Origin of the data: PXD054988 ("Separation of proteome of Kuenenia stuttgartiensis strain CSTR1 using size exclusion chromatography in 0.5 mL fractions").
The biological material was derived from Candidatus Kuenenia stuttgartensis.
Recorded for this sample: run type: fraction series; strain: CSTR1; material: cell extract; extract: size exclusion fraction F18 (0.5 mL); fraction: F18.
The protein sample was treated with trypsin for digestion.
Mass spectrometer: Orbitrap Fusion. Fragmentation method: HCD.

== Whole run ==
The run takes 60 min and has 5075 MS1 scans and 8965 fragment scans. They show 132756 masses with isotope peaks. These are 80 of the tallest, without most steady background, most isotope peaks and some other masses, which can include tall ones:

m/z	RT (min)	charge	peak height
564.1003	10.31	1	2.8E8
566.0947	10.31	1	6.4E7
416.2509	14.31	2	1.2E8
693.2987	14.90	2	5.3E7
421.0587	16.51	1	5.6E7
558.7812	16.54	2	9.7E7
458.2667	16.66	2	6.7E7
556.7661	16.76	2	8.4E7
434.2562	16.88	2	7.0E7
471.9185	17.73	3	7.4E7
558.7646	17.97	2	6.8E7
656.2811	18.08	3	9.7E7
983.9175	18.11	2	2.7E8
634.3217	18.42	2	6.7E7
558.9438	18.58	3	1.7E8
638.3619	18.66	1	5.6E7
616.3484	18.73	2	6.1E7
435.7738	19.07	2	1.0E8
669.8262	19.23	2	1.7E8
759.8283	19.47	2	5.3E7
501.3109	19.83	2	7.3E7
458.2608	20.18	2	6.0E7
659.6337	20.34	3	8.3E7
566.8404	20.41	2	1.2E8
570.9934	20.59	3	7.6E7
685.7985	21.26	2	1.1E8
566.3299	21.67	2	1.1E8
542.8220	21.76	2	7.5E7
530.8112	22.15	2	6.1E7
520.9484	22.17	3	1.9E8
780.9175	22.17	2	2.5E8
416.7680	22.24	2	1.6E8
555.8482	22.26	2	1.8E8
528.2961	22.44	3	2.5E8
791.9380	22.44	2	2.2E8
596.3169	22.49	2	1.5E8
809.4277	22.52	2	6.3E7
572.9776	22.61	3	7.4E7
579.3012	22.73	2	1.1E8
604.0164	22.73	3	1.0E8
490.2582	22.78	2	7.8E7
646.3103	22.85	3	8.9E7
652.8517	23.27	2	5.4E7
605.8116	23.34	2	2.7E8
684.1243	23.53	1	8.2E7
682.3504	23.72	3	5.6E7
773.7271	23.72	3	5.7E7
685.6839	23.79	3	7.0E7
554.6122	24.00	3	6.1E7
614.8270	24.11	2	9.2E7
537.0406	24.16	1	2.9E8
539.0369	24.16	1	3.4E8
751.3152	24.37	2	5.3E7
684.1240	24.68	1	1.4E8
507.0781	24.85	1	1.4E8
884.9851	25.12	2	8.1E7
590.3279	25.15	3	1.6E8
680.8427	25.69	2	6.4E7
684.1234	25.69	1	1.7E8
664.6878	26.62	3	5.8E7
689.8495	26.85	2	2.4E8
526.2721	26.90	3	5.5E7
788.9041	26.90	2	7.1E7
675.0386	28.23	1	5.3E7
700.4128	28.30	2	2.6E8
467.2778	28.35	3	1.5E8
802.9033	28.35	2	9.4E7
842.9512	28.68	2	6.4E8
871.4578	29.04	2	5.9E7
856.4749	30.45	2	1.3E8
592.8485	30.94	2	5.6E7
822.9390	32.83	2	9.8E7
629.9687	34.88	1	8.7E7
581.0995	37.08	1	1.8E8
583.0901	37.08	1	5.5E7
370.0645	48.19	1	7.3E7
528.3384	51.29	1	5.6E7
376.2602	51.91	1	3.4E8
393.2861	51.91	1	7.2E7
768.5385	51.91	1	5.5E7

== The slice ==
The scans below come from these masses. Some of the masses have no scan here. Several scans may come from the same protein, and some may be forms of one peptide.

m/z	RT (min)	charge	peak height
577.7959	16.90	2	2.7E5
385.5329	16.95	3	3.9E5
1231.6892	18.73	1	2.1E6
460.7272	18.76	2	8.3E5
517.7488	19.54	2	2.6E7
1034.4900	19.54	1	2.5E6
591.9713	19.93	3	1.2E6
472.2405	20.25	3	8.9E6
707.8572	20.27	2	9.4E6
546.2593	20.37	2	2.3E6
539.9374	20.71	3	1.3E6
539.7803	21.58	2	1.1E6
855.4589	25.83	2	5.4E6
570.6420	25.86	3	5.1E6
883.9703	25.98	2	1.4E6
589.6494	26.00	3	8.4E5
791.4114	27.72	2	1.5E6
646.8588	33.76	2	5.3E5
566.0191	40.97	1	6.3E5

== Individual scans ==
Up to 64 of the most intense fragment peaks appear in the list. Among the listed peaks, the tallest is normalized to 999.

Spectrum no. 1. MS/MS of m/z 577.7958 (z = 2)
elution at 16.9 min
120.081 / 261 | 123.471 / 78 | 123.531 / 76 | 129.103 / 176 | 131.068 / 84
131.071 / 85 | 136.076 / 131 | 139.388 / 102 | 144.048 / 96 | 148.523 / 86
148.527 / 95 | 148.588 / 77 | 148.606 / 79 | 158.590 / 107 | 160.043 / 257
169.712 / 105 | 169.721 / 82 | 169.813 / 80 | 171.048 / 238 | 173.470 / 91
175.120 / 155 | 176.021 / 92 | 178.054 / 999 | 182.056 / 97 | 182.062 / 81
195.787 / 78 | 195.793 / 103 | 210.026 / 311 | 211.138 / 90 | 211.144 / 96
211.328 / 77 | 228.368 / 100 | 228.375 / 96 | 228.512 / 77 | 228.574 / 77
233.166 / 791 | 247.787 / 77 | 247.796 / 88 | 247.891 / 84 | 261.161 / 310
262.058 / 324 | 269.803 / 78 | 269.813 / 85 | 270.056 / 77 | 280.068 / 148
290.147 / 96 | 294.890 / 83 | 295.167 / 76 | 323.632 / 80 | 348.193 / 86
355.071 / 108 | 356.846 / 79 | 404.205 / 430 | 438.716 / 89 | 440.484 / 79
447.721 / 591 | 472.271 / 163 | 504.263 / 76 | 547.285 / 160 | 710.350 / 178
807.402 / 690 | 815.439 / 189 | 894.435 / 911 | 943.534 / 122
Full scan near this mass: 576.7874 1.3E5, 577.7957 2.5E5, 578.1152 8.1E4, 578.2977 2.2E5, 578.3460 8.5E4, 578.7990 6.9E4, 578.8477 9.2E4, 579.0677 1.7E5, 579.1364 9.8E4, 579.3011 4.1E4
Match: FISPYKEDR - 99%
Peak identities: 894.435: y7, 233.166: a2, 807.402: y6, 447.721: y7^2, 404.205: y6^2, 261.161: b2, 120.081: imm. F, 710.350: y5, 547.285: y4, 175.120: y1, 136.076: imm. Y, 290.147: y2, 438.716: y7-H2O^2, 348.193: b3, 504.263: y8^2

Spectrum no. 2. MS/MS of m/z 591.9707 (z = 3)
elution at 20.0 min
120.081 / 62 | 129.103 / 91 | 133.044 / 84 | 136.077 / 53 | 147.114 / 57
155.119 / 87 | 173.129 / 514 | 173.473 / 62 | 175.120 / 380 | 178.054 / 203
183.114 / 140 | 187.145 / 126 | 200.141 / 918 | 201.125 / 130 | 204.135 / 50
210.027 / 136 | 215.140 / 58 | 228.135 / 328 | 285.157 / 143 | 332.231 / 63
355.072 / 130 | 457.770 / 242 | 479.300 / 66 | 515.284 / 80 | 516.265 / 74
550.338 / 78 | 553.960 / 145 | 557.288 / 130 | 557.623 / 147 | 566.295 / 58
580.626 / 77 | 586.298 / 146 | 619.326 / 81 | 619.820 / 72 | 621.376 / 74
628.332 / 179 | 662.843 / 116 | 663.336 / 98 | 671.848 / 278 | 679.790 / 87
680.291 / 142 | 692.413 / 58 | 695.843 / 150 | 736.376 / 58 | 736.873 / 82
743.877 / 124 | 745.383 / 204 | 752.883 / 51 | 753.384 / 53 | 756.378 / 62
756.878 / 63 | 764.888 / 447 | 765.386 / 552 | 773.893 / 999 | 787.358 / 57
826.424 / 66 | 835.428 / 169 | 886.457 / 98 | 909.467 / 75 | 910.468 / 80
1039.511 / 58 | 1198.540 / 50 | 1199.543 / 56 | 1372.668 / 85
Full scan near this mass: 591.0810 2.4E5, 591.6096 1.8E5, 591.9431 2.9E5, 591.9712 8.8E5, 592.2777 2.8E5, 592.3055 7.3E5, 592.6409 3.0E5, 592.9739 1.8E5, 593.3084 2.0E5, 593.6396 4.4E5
Match: NLGFSPEDRAENIRR - 98%
Peak identities: 773.893: y13^2, 200.141: a2, 765.386: y13-NH3^2, 764.888: y13-H2O^2, 175.120: y1, 228.135: b2, 671.848: y11^2, 457.770: y7^2, 745.383: y12^2, 628.332: y10^2, 586.298: p-NH3^3, 553.960: y14^3, 285.157: b3, 662.843: y11-H2O^2, 663.336: y11-NH3^2, 736.873: y12-NH3^2, 619.326: y10-H2O^2, 515.284: y8^2, 516.265: y13^3, 619.820: y10-NH3^2, 120.081: imm. F, 736.376: y12-H2O^2, 1199.543: b11-NH3

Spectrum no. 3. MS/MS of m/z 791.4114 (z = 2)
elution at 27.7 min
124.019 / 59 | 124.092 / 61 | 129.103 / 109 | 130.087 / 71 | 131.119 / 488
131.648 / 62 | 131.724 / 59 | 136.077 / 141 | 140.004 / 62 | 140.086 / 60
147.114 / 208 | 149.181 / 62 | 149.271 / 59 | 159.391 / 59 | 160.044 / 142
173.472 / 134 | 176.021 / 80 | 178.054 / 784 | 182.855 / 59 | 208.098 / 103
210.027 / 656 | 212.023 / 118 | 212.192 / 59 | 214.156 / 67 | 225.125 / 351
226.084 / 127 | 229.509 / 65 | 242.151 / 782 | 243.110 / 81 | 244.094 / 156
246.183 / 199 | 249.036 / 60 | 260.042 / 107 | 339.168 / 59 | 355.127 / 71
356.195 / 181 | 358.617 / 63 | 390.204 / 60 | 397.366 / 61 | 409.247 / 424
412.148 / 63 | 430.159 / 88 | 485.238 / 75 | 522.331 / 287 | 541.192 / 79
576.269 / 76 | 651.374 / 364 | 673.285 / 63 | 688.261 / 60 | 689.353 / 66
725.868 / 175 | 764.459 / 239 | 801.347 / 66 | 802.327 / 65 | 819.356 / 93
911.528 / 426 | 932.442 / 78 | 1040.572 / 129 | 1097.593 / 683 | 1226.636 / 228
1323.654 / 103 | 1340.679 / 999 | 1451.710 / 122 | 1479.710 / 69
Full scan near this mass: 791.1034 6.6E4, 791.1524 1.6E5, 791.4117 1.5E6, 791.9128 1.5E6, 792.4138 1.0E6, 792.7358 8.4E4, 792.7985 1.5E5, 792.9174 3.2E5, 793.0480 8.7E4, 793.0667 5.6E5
Match: LQNEGEFIEIYVK - 99%
Peak identities: 1340.679: y11, 242.151: b2, 1097.593: y9, 911.528: y7, 409.247: y3, 651.374: y5, 225.125: b2-NH3, 522.331: y4, 764.459: y6, 1226.636: y10, 147.114: y1, 246.183: y2, 356.195: b3, 725.868: y12-H2O^2, 244.094: internal-NE, 136.077: imm. Y, 1040.572: y8, 226.084: internal-NE-H2O, 1451.710: y12-NH3, 129.103: y1-H2O, 1323.654: y11-NH3, 430.159: internal-NEGE, 243.110: internal-QN, 485.238: b4, 130.087: y1-NH3, 214.156: a2, 801.347: b7-NH3, 390.204: internal-EFI, 339.168: b3-NH3

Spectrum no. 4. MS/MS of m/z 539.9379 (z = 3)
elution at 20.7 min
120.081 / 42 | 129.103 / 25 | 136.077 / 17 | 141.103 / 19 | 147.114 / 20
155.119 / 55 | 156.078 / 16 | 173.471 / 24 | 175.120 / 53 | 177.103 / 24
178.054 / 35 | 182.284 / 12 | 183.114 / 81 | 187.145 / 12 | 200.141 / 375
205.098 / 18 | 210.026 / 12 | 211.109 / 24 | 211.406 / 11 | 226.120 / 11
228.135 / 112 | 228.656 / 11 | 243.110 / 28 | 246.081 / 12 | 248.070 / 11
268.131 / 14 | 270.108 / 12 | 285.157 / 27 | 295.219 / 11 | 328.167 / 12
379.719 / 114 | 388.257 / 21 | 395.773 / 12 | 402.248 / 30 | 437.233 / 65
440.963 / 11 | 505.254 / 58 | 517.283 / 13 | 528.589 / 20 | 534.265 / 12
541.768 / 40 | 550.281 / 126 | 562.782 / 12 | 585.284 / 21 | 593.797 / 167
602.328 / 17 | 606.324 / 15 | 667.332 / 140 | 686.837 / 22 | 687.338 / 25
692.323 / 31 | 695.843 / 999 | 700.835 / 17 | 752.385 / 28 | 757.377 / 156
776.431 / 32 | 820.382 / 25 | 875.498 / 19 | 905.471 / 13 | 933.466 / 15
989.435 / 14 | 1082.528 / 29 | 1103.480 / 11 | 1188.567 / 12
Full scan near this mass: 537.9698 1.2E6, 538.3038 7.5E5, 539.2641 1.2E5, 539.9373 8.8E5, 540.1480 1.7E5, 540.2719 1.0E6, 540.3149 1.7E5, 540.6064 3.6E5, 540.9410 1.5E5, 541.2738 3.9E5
Relative to scan 2, the neutral mass is about 156.10 Da lighter. Recurring here: scan 2's b2, b3 and y1. Shifted by that mass, divided by the ion's charge: that scan's y7^2 to 379.719 (y6^2 here), y8^2 to 437.233 (y7^2 here), y10^2 to 550.281 (y9^2 here), y11^2 to 593.797 (y10^2 here), y12^2 to 667.332 (y11^2 here).
Match: NLGFSPEDRAENIR - 99%
Peak identities: 695.843: y12^2, 200.141: a2, 593.797: y10^2, 667.332: y11^2, 550.281: y9^2, 379.719: y6^2, 228.135: b2, 437.233: y7^2, 175.120: y1, 120.081: imm. F, 541.768: y9-NH3^2, 402.248: y3, 1082.528: y9-NH3, 752.385: y13^2, 285.157: b3, 687.338: y12-H2O^2+i, 177.103: internal-GF-CO, 211.109: b2-NH3, 686.837: y12-H2O^2, 585.284: y10-NH3^2, 205.098: internal-GF, 602.328: y5, 268.131: b3-NH3, 534.265: p-NH3^3

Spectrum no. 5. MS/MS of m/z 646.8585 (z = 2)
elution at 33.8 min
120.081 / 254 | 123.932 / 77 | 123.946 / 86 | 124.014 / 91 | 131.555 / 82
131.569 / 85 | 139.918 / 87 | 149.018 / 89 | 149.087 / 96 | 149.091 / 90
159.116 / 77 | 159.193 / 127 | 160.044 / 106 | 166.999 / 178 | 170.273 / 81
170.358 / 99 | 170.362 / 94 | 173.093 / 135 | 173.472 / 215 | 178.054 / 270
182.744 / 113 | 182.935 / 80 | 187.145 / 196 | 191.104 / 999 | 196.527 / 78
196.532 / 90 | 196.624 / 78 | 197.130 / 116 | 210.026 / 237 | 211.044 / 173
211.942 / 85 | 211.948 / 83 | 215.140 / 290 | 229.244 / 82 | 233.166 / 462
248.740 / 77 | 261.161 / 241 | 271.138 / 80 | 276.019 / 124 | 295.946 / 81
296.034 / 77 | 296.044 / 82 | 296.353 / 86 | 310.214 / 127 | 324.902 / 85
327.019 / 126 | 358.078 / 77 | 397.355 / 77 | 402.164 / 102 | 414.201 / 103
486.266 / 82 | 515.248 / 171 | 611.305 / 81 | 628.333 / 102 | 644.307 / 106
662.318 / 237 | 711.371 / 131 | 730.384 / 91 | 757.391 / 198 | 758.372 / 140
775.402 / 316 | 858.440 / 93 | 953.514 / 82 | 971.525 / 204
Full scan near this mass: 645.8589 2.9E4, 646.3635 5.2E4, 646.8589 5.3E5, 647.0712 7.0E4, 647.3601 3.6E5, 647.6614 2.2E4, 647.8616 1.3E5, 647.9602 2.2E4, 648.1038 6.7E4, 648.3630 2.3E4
Match: LFTDANIITITA - 75%
Peak identities: 191.104: y2, 233.166: a2, 775.402: b7, 120.081: imm. F, 261.161: b2, 662.318: b6, 971.525: b9-H2O, 757.391: b7-H2O, 758.372: b7-NH3, 173.093: y2-H2O, 644.307: b6-H2O, 414.201: internal-DANI, 402.164: internal-TDAN

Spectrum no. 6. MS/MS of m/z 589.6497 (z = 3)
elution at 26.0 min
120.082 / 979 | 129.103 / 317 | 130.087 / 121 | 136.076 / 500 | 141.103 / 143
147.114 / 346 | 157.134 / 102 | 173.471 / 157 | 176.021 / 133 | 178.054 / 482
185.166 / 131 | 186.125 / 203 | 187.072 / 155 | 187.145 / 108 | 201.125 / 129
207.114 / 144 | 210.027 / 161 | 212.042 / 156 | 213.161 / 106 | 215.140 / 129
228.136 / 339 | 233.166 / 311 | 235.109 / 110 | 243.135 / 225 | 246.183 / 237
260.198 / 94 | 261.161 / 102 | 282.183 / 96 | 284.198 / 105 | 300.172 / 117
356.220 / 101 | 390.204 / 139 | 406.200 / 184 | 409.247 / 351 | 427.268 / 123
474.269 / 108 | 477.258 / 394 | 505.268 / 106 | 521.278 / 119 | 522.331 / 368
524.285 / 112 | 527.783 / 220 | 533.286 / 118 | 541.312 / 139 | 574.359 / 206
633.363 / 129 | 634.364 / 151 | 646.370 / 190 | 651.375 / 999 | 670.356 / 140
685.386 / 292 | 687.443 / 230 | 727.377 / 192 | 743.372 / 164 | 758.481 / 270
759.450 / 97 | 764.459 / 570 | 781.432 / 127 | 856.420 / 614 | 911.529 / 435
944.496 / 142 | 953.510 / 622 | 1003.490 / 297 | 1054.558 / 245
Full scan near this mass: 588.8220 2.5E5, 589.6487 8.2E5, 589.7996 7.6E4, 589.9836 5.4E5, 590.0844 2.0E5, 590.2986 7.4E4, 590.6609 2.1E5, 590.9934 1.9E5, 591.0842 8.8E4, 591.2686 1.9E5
Compared with scan 3, the neutral mass is about 185.12 Da heavier. Shared peaks include scan 3's y1, y2, y3, y4, y5, y6 and y7. Moved by the same mass: that scan's b2 to 427.268 (b3 here), b3 to 541.312 (b4 here), b4 to 670.356 (b5 here).
Match: [+57.0215]-KLQNEGEFIEIYVK - 85%; else K[+57.0215]LQNEGEFIEIYVK - 5%
Peak identities, assuming the first: 651.375: y5, 120.082: imm. F, 856.420: b7, 764.459: y6, 136.076: imm. Y, 911.529: y7, 522.331: y4, 409.247: y3, 147.114: y1, 129.103: y1-H2O, 233.166: internal-FI-CO, 1003.490: b8, 246.183: y2, 243.135: internal-IE, 186.125: b1, 727.377: b6, 406.200: internal-EIY, 187.072: internal-EG, 141.103: b2-H2O^2, 670.356: b5, 390.204: internal-EFI, 541.312: b4, 633.363: y5-H2O, 215.140: internal-IE-CO, 427.268: b3, 130.087: y1-NH3, 524.285: b4-NH3, 505.268: internal-EIYV, 261.161: internal-FI, 356.220: internal-IEI, 282.183: b2-NH3

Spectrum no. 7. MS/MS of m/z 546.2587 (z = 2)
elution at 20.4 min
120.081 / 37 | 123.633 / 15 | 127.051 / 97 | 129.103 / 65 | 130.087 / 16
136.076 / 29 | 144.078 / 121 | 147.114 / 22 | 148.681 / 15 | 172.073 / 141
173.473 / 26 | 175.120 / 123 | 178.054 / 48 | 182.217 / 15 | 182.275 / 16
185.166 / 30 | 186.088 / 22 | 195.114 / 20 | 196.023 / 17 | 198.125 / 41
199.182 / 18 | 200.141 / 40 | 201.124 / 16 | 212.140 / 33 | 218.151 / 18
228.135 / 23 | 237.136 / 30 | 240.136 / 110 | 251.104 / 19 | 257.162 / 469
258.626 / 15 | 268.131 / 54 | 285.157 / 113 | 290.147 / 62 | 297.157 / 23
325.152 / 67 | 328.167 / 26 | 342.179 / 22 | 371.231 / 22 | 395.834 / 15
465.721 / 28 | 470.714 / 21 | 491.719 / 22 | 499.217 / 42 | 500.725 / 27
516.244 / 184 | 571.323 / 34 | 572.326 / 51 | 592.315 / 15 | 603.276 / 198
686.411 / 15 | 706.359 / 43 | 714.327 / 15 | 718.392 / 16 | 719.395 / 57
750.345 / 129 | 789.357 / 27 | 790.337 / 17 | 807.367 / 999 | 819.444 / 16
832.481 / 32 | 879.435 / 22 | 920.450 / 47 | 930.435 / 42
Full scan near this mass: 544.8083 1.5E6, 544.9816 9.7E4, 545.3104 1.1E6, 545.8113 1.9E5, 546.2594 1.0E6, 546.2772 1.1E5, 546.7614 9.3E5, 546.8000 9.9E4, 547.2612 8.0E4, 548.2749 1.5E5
Match: [+57.0215]-NLGFSPEDR - 80%
Peak identities: 807.367: y7, 257.162: a2, 603.276: y5, 516.244: y4, 172.073: b1, 750.345: y6, 175.120: y1, 144.078: a1, 285.157: b2, 325.152: b3-NH3, 290.147: y2, 268.131: b2-NH3, 920.450: y8, 499.217: y4-NH3, 120.081: imm. F, 789.357: y7-H2O, 342.179: b3, 790.337: y7-NH3, 258.626: y4^2

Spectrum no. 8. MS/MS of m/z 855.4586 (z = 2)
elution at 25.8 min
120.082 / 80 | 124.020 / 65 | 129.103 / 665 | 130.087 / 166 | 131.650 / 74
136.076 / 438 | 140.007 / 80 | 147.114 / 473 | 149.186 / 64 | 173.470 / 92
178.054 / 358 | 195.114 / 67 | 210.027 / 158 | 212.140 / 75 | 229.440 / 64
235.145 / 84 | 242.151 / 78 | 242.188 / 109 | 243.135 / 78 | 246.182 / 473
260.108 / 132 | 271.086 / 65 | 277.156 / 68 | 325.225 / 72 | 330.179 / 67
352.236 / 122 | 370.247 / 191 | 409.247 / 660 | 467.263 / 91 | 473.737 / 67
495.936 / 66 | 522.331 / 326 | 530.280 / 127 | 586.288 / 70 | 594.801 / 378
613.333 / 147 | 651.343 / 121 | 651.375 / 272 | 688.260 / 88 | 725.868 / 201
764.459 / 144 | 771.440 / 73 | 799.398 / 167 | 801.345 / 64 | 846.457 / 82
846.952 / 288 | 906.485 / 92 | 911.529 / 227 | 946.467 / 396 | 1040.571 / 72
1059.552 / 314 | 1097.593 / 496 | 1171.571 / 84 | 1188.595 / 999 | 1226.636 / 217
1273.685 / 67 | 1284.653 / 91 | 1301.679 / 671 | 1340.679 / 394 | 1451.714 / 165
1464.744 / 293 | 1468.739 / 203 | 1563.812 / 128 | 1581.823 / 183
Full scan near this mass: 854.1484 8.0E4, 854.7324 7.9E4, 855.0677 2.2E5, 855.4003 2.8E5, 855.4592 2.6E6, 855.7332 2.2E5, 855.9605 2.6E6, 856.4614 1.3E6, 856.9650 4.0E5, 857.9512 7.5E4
Compared with scan 6, this peptide measures about 57.02 Da lighter. Recurring here: scan 6's y1, y2, y3, y4, y5, y6 and y7. Moved by the same mass: that scan's b3 to 370.247, b5 to 613.333, b7 to 799.398, b8 to 946.467.
Match: KLQNEGEFIEIYVK - 99%
Peak identities: 1188.595: b10, 1301.679: b11, 129.103: y1-H2O, 409.247: y3, 1097.593: y9, 246.182: y2, 147.114: y1, 136.076: imm. Y, 946.467: b8, 1340.679: y11, 594.801: b10^2, 522.331: y4, 1059.552: b9, 1464.744: b12, 846.952: p-NH3^2, 651.375: y5, 911.529: y7, 1226.636: y10, 1468.739: y12, 725.868: y12-H2O^2, 370.247: b3, 1581.823: y13, 799.398: b7, 130.087: y1-NH3, 1451.714: y12-NH3, 613.333: b5, 764.459: y6, 1563.812: b13, 530.280: b9^2, 352.236: b3-H2O, 651.343: b11^2, 242.188: b2, 467.263: b4-NH3, 1284.653: b11-NH3, 1171.571: b10-NH3, 846.457: p-H2O^2, 120.082: imm. F, 243.135: internal-IE, 242.151: internal-LQ, 1040.571: y8, 586.288: b10-NH3^2, 277.156: internal-IY, 473.737: b8^2, 1273.685: a11

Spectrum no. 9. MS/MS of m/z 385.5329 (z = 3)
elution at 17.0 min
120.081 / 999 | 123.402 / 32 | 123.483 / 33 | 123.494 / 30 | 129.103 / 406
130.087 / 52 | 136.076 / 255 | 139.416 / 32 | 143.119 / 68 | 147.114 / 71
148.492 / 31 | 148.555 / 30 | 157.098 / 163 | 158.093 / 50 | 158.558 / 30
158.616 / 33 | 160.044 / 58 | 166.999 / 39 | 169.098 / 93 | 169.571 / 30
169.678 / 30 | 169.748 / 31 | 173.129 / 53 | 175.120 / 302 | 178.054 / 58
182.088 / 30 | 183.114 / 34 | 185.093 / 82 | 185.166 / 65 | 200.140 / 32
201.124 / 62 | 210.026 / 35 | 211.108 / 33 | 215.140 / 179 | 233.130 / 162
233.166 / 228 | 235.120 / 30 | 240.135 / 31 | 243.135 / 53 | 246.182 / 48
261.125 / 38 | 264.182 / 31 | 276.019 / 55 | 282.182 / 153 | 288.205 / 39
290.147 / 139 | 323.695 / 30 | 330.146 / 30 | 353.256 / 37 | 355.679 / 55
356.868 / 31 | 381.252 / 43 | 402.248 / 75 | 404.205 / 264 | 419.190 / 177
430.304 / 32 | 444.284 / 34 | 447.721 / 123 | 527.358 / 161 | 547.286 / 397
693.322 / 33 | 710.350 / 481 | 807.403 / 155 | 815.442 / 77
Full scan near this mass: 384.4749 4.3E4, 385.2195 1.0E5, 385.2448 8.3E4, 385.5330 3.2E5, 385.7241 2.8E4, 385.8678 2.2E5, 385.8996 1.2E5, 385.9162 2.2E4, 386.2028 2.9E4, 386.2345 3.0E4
The same neutral mass as scan 1, in a different charge state and at about the same time. Recurring here: that scan's y1, y2, y4, y5, y6, y6^2 and y7^2.
Match: FISPYKEDR - 99%
Peak identities: 120.081: imm. F, 710.350: y5, 547.286: y4, 175.120: y1, 404.205: y6^2, 136.076: imm. Y, 233.166: a2, 419.190: y3, 157.098: internal-SP-CO, 233.130: internal-PY-CO, 807.403: y6, 290.147: y2, 447.721: y7^2, 185.093: internal-SP, 201.124: internal-IS, 355.679: y5^2, 173.129: internal-IS-CO, 158.093: y1-NH3, 261.125: internal-PY, 183.114: internal-IS-H2O, 693.322: y5-NH3

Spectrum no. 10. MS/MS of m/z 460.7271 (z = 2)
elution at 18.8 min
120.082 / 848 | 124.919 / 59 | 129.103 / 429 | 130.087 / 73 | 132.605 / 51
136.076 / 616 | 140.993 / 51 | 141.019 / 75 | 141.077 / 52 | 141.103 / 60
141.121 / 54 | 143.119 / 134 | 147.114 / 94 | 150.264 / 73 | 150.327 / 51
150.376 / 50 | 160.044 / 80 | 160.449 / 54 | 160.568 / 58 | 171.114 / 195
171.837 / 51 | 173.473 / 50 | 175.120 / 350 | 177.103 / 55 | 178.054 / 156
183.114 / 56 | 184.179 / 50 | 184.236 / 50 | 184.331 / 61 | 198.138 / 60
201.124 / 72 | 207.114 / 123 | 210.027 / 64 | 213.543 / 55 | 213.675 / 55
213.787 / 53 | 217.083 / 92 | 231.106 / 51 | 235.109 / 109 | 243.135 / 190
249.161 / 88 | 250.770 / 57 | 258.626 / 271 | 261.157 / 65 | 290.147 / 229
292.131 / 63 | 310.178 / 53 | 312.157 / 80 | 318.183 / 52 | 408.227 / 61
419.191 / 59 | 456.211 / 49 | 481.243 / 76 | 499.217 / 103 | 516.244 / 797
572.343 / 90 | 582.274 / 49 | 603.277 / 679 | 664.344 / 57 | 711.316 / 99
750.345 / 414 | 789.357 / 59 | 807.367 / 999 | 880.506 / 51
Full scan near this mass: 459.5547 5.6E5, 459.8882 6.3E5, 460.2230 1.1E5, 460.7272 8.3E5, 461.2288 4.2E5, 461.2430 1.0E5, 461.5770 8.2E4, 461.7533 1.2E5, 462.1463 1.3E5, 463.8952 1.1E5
Match: LGFSPEDR - 99%
Peak identities: 807.367: y7, 120.082: imm. F, 516.244: y4, 603.277: y5, 750.345: y6, 175.120: y1, 258.626: y4^2, 290.147: y2, 171.114: b2, 143.119: a2, 207.114: internal-FS-CO, 235.109: internal-FS, 499.217: y4-NH3, 292.131: internal-GFS, 419.191: y3, 789.357: y7-H2O, 318.183: b3

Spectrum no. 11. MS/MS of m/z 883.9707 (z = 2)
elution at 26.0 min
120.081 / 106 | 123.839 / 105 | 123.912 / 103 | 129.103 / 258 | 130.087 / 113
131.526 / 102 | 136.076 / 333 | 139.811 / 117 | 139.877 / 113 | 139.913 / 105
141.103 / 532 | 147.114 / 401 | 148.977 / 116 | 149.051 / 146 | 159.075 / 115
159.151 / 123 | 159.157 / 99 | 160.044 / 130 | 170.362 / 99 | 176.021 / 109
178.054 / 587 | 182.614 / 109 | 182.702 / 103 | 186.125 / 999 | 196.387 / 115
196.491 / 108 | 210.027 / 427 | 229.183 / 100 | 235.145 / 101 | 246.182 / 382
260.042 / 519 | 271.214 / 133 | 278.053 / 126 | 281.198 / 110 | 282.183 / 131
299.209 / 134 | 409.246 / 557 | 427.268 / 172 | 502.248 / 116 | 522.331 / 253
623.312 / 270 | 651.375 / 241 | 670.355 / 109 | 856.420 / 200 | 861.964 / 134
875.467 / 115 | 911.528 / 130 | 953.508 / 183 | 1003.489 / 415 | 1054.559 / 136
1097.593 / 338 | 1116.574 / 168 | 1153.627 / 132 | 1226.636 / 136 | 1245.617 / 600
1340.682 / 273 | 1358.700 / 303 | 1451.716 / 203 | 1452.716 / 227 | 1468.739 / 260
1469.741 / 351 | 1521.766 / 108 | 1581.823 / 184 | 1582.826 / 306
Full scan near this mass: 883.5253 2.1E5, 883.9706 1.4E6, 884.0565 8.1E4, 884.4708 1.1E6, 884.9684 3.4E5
Match: K[+57.0215]LQNEGEFIEIYVK - 45%; else [+57.0215]-KLQNEGEFIEIYVK - 40%
Peak identities, assuming the first: 1245.617: b10, 409.246: y3, 1003.489: b8, 147.114: y1, 246.182: y2, 1469.741: y12+i, 1097.593: y9, 136.076: imm. Y, 1582.826: y13+i, 1358.700: b11, 1340.682: y11, 623.312: b10^2, 1468.739: y12, 129.103: y1-H2O, 522.331: y4, 651.375: y5, 1452.716: y12-NH3+i, 1451.716: y12-NH3, 856.420: b7, 1581.823: y13, 427.268: b3, 1116.574: b9, 1226.636: y10, 299.209: b2, 271.214: a2, 282.183: b2-NH3, 911.528: y7, 502.248: b8^2, 875.467: p-NH3^2, 130.087: y1-NH3, 281.198: b2-H2O, 670.355: b5, 1521.766: b12, 120.081: imm. F

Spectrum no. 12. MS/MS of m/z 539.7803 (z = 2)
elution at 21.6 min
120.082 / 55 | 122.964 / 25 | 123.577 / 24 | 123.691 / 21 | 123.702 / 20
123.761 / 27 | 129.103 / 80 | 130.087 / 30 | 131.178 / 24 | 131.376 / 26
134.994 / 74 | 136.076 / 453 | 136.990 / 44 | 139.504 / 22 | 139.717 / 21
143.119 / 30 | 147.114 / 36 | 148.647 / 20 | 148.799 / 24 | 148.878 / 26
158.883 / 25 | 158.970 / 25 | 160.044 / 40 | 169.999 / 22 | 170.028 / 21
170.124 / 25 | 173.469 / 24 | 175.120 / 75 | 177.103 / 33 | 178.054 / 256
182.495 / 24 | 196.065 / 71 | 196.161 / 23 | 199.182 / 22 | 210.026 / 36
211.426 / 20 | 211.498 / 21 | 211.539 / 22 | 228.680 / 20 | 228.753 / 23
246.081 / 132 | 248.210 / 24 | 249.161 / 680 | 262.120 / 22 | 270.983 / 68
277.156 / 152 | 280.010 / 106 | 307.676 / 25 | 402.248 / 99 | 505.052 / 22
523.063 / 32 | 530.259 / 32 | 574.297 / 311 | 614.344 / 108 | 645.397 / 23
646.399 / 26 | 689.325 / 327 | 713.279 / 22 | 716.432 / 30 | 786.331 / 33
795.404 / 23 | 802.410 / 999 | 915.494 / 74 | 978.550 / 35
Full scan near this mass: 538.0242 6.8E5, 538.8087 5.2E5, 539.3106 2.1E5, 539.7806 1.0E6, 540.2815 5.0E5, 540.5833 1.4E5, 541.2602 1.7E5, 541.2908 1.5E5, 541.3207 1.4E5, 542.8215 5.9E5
Match: YILDGDNIR - 99%
Peak identities: 802.410: y7, 249.161: a2, 136.076: imm. Y, 689.325: y6, 574.297: y5, 277.156: b2, 402.248: y3, 175.120: y1, 915.494: y8

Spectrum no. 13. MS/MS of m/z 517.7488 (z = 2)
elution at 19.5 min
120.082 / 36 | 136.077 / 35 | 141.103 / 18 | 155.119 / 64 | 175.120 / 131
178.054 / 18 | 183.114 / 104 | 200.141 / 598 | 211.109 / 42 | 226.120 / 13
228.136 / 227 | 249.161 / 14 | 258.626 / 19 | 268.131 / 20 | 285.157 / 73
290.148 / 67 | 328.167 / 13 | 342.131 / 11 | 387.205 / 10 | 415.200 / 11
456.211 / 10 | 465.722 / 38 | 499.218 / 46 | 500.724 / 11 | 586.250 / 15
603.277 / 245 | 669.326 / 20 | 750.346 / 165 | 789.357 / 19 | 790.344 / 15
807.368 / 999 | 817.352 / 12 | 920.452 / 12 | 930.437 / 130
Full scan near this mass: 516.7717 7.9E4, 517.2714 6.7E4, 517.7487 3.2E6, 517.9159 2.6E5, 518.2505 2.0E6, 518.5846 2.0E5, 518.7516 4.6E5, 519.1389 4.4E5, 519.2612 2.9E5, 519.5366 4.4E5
Relative to scan 10, the neutral mass is about 114.04 Da heavier. Recurring here: scan 10's y1, y2, y4^2, y5, y6 and y7. Moved by the same mass: that scan's b2 to 285.157 (b3 here).
Match: NLGFSPEDR - 99%
Peak identities: 807.368: y7, 200.141: a2, 603.277: y5, 228.136: b2, 750.346: y6, 175.120: y1, 285.157: b3, 290.148: y2, 499.218: y4-NH3, 211.109: b2-NH3, 120.082: imm. F, 268.131: b3-NH3, 789.357: y7-H2O, 258.626: y4^2, 790.344: y7-NH3, 586.250: y5-NH3, 920.452: y8, 342.131: internal-PED, 415.200: b4-NH3

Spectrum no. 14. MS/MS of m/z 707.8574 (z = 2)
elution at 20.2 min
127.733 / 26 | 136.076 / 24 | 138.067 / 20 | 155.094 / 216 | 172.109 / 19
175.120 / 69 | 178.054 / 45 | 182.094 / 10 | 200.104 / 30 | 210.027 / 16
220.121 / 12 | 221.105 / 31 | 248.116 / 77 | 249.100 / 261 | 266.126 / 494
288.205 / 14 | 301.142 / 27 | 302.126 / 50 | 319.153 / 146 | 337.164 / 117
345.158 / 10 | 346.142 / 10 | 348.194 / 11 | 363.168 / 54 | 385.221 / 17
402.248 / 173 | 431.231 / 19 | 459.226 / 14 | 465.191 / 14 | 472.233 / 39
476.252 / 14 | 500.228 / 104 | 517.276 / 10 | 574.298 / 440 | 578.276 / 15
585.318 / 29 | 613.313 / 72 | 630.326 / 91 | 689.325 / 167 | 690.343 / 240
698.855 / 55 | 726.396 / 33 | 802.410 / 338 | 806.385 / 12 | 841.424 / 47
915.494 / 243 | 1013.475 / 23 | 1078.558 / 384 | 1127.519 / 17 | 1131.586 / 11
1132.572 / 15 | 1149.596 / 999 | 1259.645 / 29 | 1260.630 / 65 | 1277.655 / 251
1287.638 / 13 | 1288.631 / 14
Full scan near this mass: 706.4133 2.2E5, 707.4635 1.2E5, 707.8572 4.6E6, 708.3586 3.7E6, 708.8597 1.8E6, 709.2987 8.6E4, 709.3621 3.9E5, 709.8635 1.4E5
Against scan 12, this peptide measures about 336.15 Da heavier. The peaks in common include scan 12's y1, y3, y5, y6, y7 and y8. Moved by the same mass: that scan's b2 to 613.313 (b5 here).
Match: HQAYILDGDNIR - 99%
Peak identities: 1149.596: y10, 266.126: b2, 574.298: y5, 1078.558: y9, 802.410: y7, 249.100: b2-NH3, 1277.655: y11, 915.494: y8, 402.248: y3, 689.325: y6, 319.153: b3-H2O, 337.164: b3, 500.228: b4, 630.326: y11-H2O^2, 248.116: b2-H2O, 613.313: b5, 175.120: y1, 1260.630: y11-NH3, 698.855: p-H2O^2, 363.168: internal-QAY, 841.424: b7, 472.233: a4, 726.396: b6, 200.104: internal-QA, 585.318: a5, 1259.645: y11-H2O, 136.076: imm. Y, 1013.475: b9, 172.109: internal-QA-CO, 385.221: y3-NH3, 1127.519: b10, 1132.572: y10-NH3, 288.205: y2, 476.252: internal-QAYI, 1131.586: y10-H2O, 348.194: internal-AYI, 517.276: y4

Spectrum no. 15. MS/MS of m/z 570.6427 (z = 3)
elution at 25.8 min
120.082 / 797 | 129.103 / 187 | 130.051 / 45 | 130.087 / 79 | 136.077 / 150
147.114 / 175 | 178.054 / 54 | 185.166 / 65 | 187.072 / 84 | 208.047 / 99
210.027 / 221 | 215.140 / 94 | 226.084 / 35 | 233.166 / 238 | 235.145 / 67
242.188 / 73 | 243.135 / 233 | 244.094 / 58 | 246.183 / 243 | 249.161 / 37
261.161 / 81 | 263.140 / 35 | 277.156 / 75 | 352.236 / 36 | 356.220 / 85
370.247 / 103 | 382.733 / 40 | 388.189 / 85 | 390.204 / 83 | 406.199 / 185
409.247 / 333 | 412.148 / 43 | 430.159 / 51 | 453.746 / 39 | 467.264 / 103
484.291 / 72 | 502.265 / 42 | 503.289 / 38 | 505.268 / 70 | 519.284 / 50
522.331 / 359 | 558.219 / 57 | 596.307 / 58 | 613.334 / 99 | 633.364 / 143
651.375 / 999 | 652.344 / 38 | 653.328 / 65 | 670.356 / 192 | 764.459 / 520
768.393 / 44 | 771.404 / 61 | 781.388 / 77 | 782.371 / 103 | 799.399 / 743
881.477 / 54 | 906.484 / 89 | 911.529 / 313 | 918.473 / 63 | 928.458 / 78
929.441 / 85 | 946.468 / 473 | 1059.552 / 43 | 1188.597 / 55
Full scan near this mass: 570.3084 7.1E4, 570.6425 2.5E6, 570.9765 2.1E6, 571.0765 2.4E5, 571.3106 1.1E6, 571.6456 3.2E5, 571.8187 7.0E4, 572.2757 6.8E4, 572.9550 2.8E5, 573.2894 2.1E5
The same neutral mass as scan 8, at another charge and at about the same time. Recurring here: scan 8's b10, y1, y2, y3, y4, y5, y6 and y7.
Match: KLQNEGEFIEIYVK - 99%
Peak identities: 651.375: y5, 120.082: imm. F, 799.399: b7, 764.459: y6, 946.468: b8, 522.331: y4, 409.247: y3, 911.529: y7, 246.183: y2, 233.166: internal-FI-CO, 243.135: internal-IE, 670.356: b6, 129.103: y1-H2O, 406.199: internal-EIY, 147.114: y1, 136.077: imm. Y, 633.364: y5-H2O, 370.247: b3, 782.371: b7-NH3, 467.264: b4-NH3, 613.334: b5, 215.140: internal-IE-CO, 388.189: internal-EIY-H2O, 356.220: internal-IEI, 929.441: b8-NH3, 187.072: internal-EG, 390.204: internal-EFI, 261.161: internal-FI, 130.087: y1-NH3, 928.458: b8-H2O, 781.388: b7-H2O, 277.156: internal-IY, 242.188: b2, 484.291: b4, 505.268: internal-EIYV, 235.145: internal-YV-CO, 653.328: b6-NH3, 918.473: a8, 771.404: a7, 596.307: b5-NH3, 244.094: internal-NE, 1188.597: b10, 430.159: internal-NEGE, 519.284: internal-IEIY, 1059.552: b9, 382.733: y6^2, 503.289: internal-FIEI, 652.344: b6-H2O, 249.161: internal-IY-CO, 352.236: b3-H2O, 263.140: internal-YV, 226.084: internal-NE-H2O

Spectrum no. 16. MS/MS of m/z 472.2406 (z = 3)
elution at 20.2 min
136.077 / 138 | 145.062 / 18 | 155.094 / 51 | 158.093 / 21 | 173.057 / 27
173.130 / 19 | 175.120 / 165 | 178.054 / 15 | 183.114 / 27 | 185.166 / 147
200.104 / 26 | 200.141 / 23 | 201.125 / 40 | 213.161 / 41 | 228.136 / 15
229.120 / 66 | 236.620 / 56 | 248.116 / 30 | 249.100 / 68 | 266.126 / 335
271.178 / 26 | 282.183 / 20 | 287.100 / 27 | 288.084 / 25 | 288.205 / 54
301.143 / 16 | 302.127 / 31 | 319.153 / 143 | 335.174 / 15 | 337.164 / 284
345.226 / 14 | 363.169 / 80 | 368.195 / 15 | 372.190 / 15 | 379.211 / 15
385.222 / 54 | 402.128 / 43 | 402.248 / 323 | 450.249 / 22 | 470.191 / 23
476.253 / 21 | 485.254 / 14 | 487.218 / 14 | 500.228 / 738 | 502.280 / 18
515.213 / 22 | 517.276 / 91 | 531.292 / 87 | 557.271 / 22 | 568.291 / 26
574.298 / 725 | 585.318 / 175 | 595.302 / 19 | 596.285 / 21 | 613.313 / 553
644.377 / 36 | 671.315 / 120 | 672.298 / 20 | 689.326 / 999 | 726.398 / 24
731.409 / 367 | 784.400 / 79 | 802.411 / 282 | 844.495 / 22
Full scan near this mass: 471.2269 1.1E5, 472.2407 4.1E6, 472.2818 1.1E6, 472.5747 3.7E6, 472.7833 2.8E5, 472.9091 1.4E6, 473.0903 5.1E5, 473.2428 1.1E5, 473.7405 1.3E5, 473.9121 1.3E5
The same neutral mass as scan 14, in a different charge state and at about the same time. The peaks in common include scan 14's b6, y1, y2, y3, y4, y5, y6 and y7.
Match: HQAYILDGDNIR - 99%
Peak identities: 689.326: y6, 500.228: b4, 574.298: y5, 613.313: b5, 266.126: b2, 402.248: y3, 337.164: b3, 802.411: y7, 585.318: a5, 175.120: y1, 319.153: b3-H2O, 136.077: imm. Y, 671.315: y6-H2O, 517.276: y4, 363.169: internal-QAY, 784.400: y7-H2O, 249.100: b2-NH3, 229.120: internal-LD, 385.222: y3-NH3, 288.205: y2, 402.128: internal-DGDN, 201.125: internal-LD-CO, 248.116: b2-H2O, 173.057: internal-DG, 287.100: internal-GDN, 200.104: internal-QA, 271.178: y2-NH3, 288.084: internal-DGD, 726.398: b6, 200.141: internal-NI-CO, 557.271: y5-NH3, 158.093: y1-NH3, 596.285: b5-NH3, 476.253: internal-QAYI, 672.298: y6-NH3, 595.302: b5-H2O, 145.062: internal-DG-CO, 228.136: internal-NI

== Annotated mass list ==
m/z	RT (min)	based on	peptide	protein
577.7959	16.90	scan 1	FISPYKEDR	cysC
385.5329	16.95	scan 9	FISPYKEDR	cysC
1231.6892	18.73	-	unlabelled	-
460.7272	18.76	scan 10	LGFSPEDR	cysC
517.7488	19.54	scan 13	NLGFSPEDR	cysC
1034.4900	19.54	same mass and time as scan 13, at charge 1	NLGFSPEDR	cysC
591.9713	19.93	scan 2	NLGFSPEDRAENIRR	cysC
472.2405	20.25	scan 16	HQAYILDGDNIR	cysC
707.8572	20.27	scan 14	HQAYILDGDNIR	cysC
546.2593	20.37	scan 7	[+57.0215]-NLGFSPEDR (uncertain)	cysC, if the peptide is right
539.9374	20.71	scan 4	NLGFSPEDRAENIR	cysC
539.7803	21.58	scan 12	YILDGDNIR	cysC
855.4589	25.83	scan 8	KLQNEGEFIEIYVK	cysC
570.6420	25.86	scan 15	KLQNEGEFIEIYVK	cysC
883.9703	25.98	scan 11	K[+57.0215]LQNEGEFIEIYVK (site uncertain)	cysC
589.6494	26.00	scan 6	[+57.0215]-KLQNEGEFIEIYVK (site uncertain)	cysC
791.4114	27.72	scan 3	LQNEGEFIEIYVK	cysC
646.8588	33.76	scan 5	LFTDANIITITA (uncertain)	cysC, if the peptide is right
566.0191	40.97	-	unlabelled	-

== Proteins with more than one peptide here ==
- Scans 1, 2, 3, 4, 6, 8, 9, 10, 11, 12, 13, 14, 15 and 16: 9 peptides of Adenylyl-sulfate kinase (cysC, Q1PYG3, Kuenenia stuttgartiensis). These scans cover residues 58-69, 75-89, 108-116 and 121-134 of its 203 residues. Scans 5 and 7 may belong here too.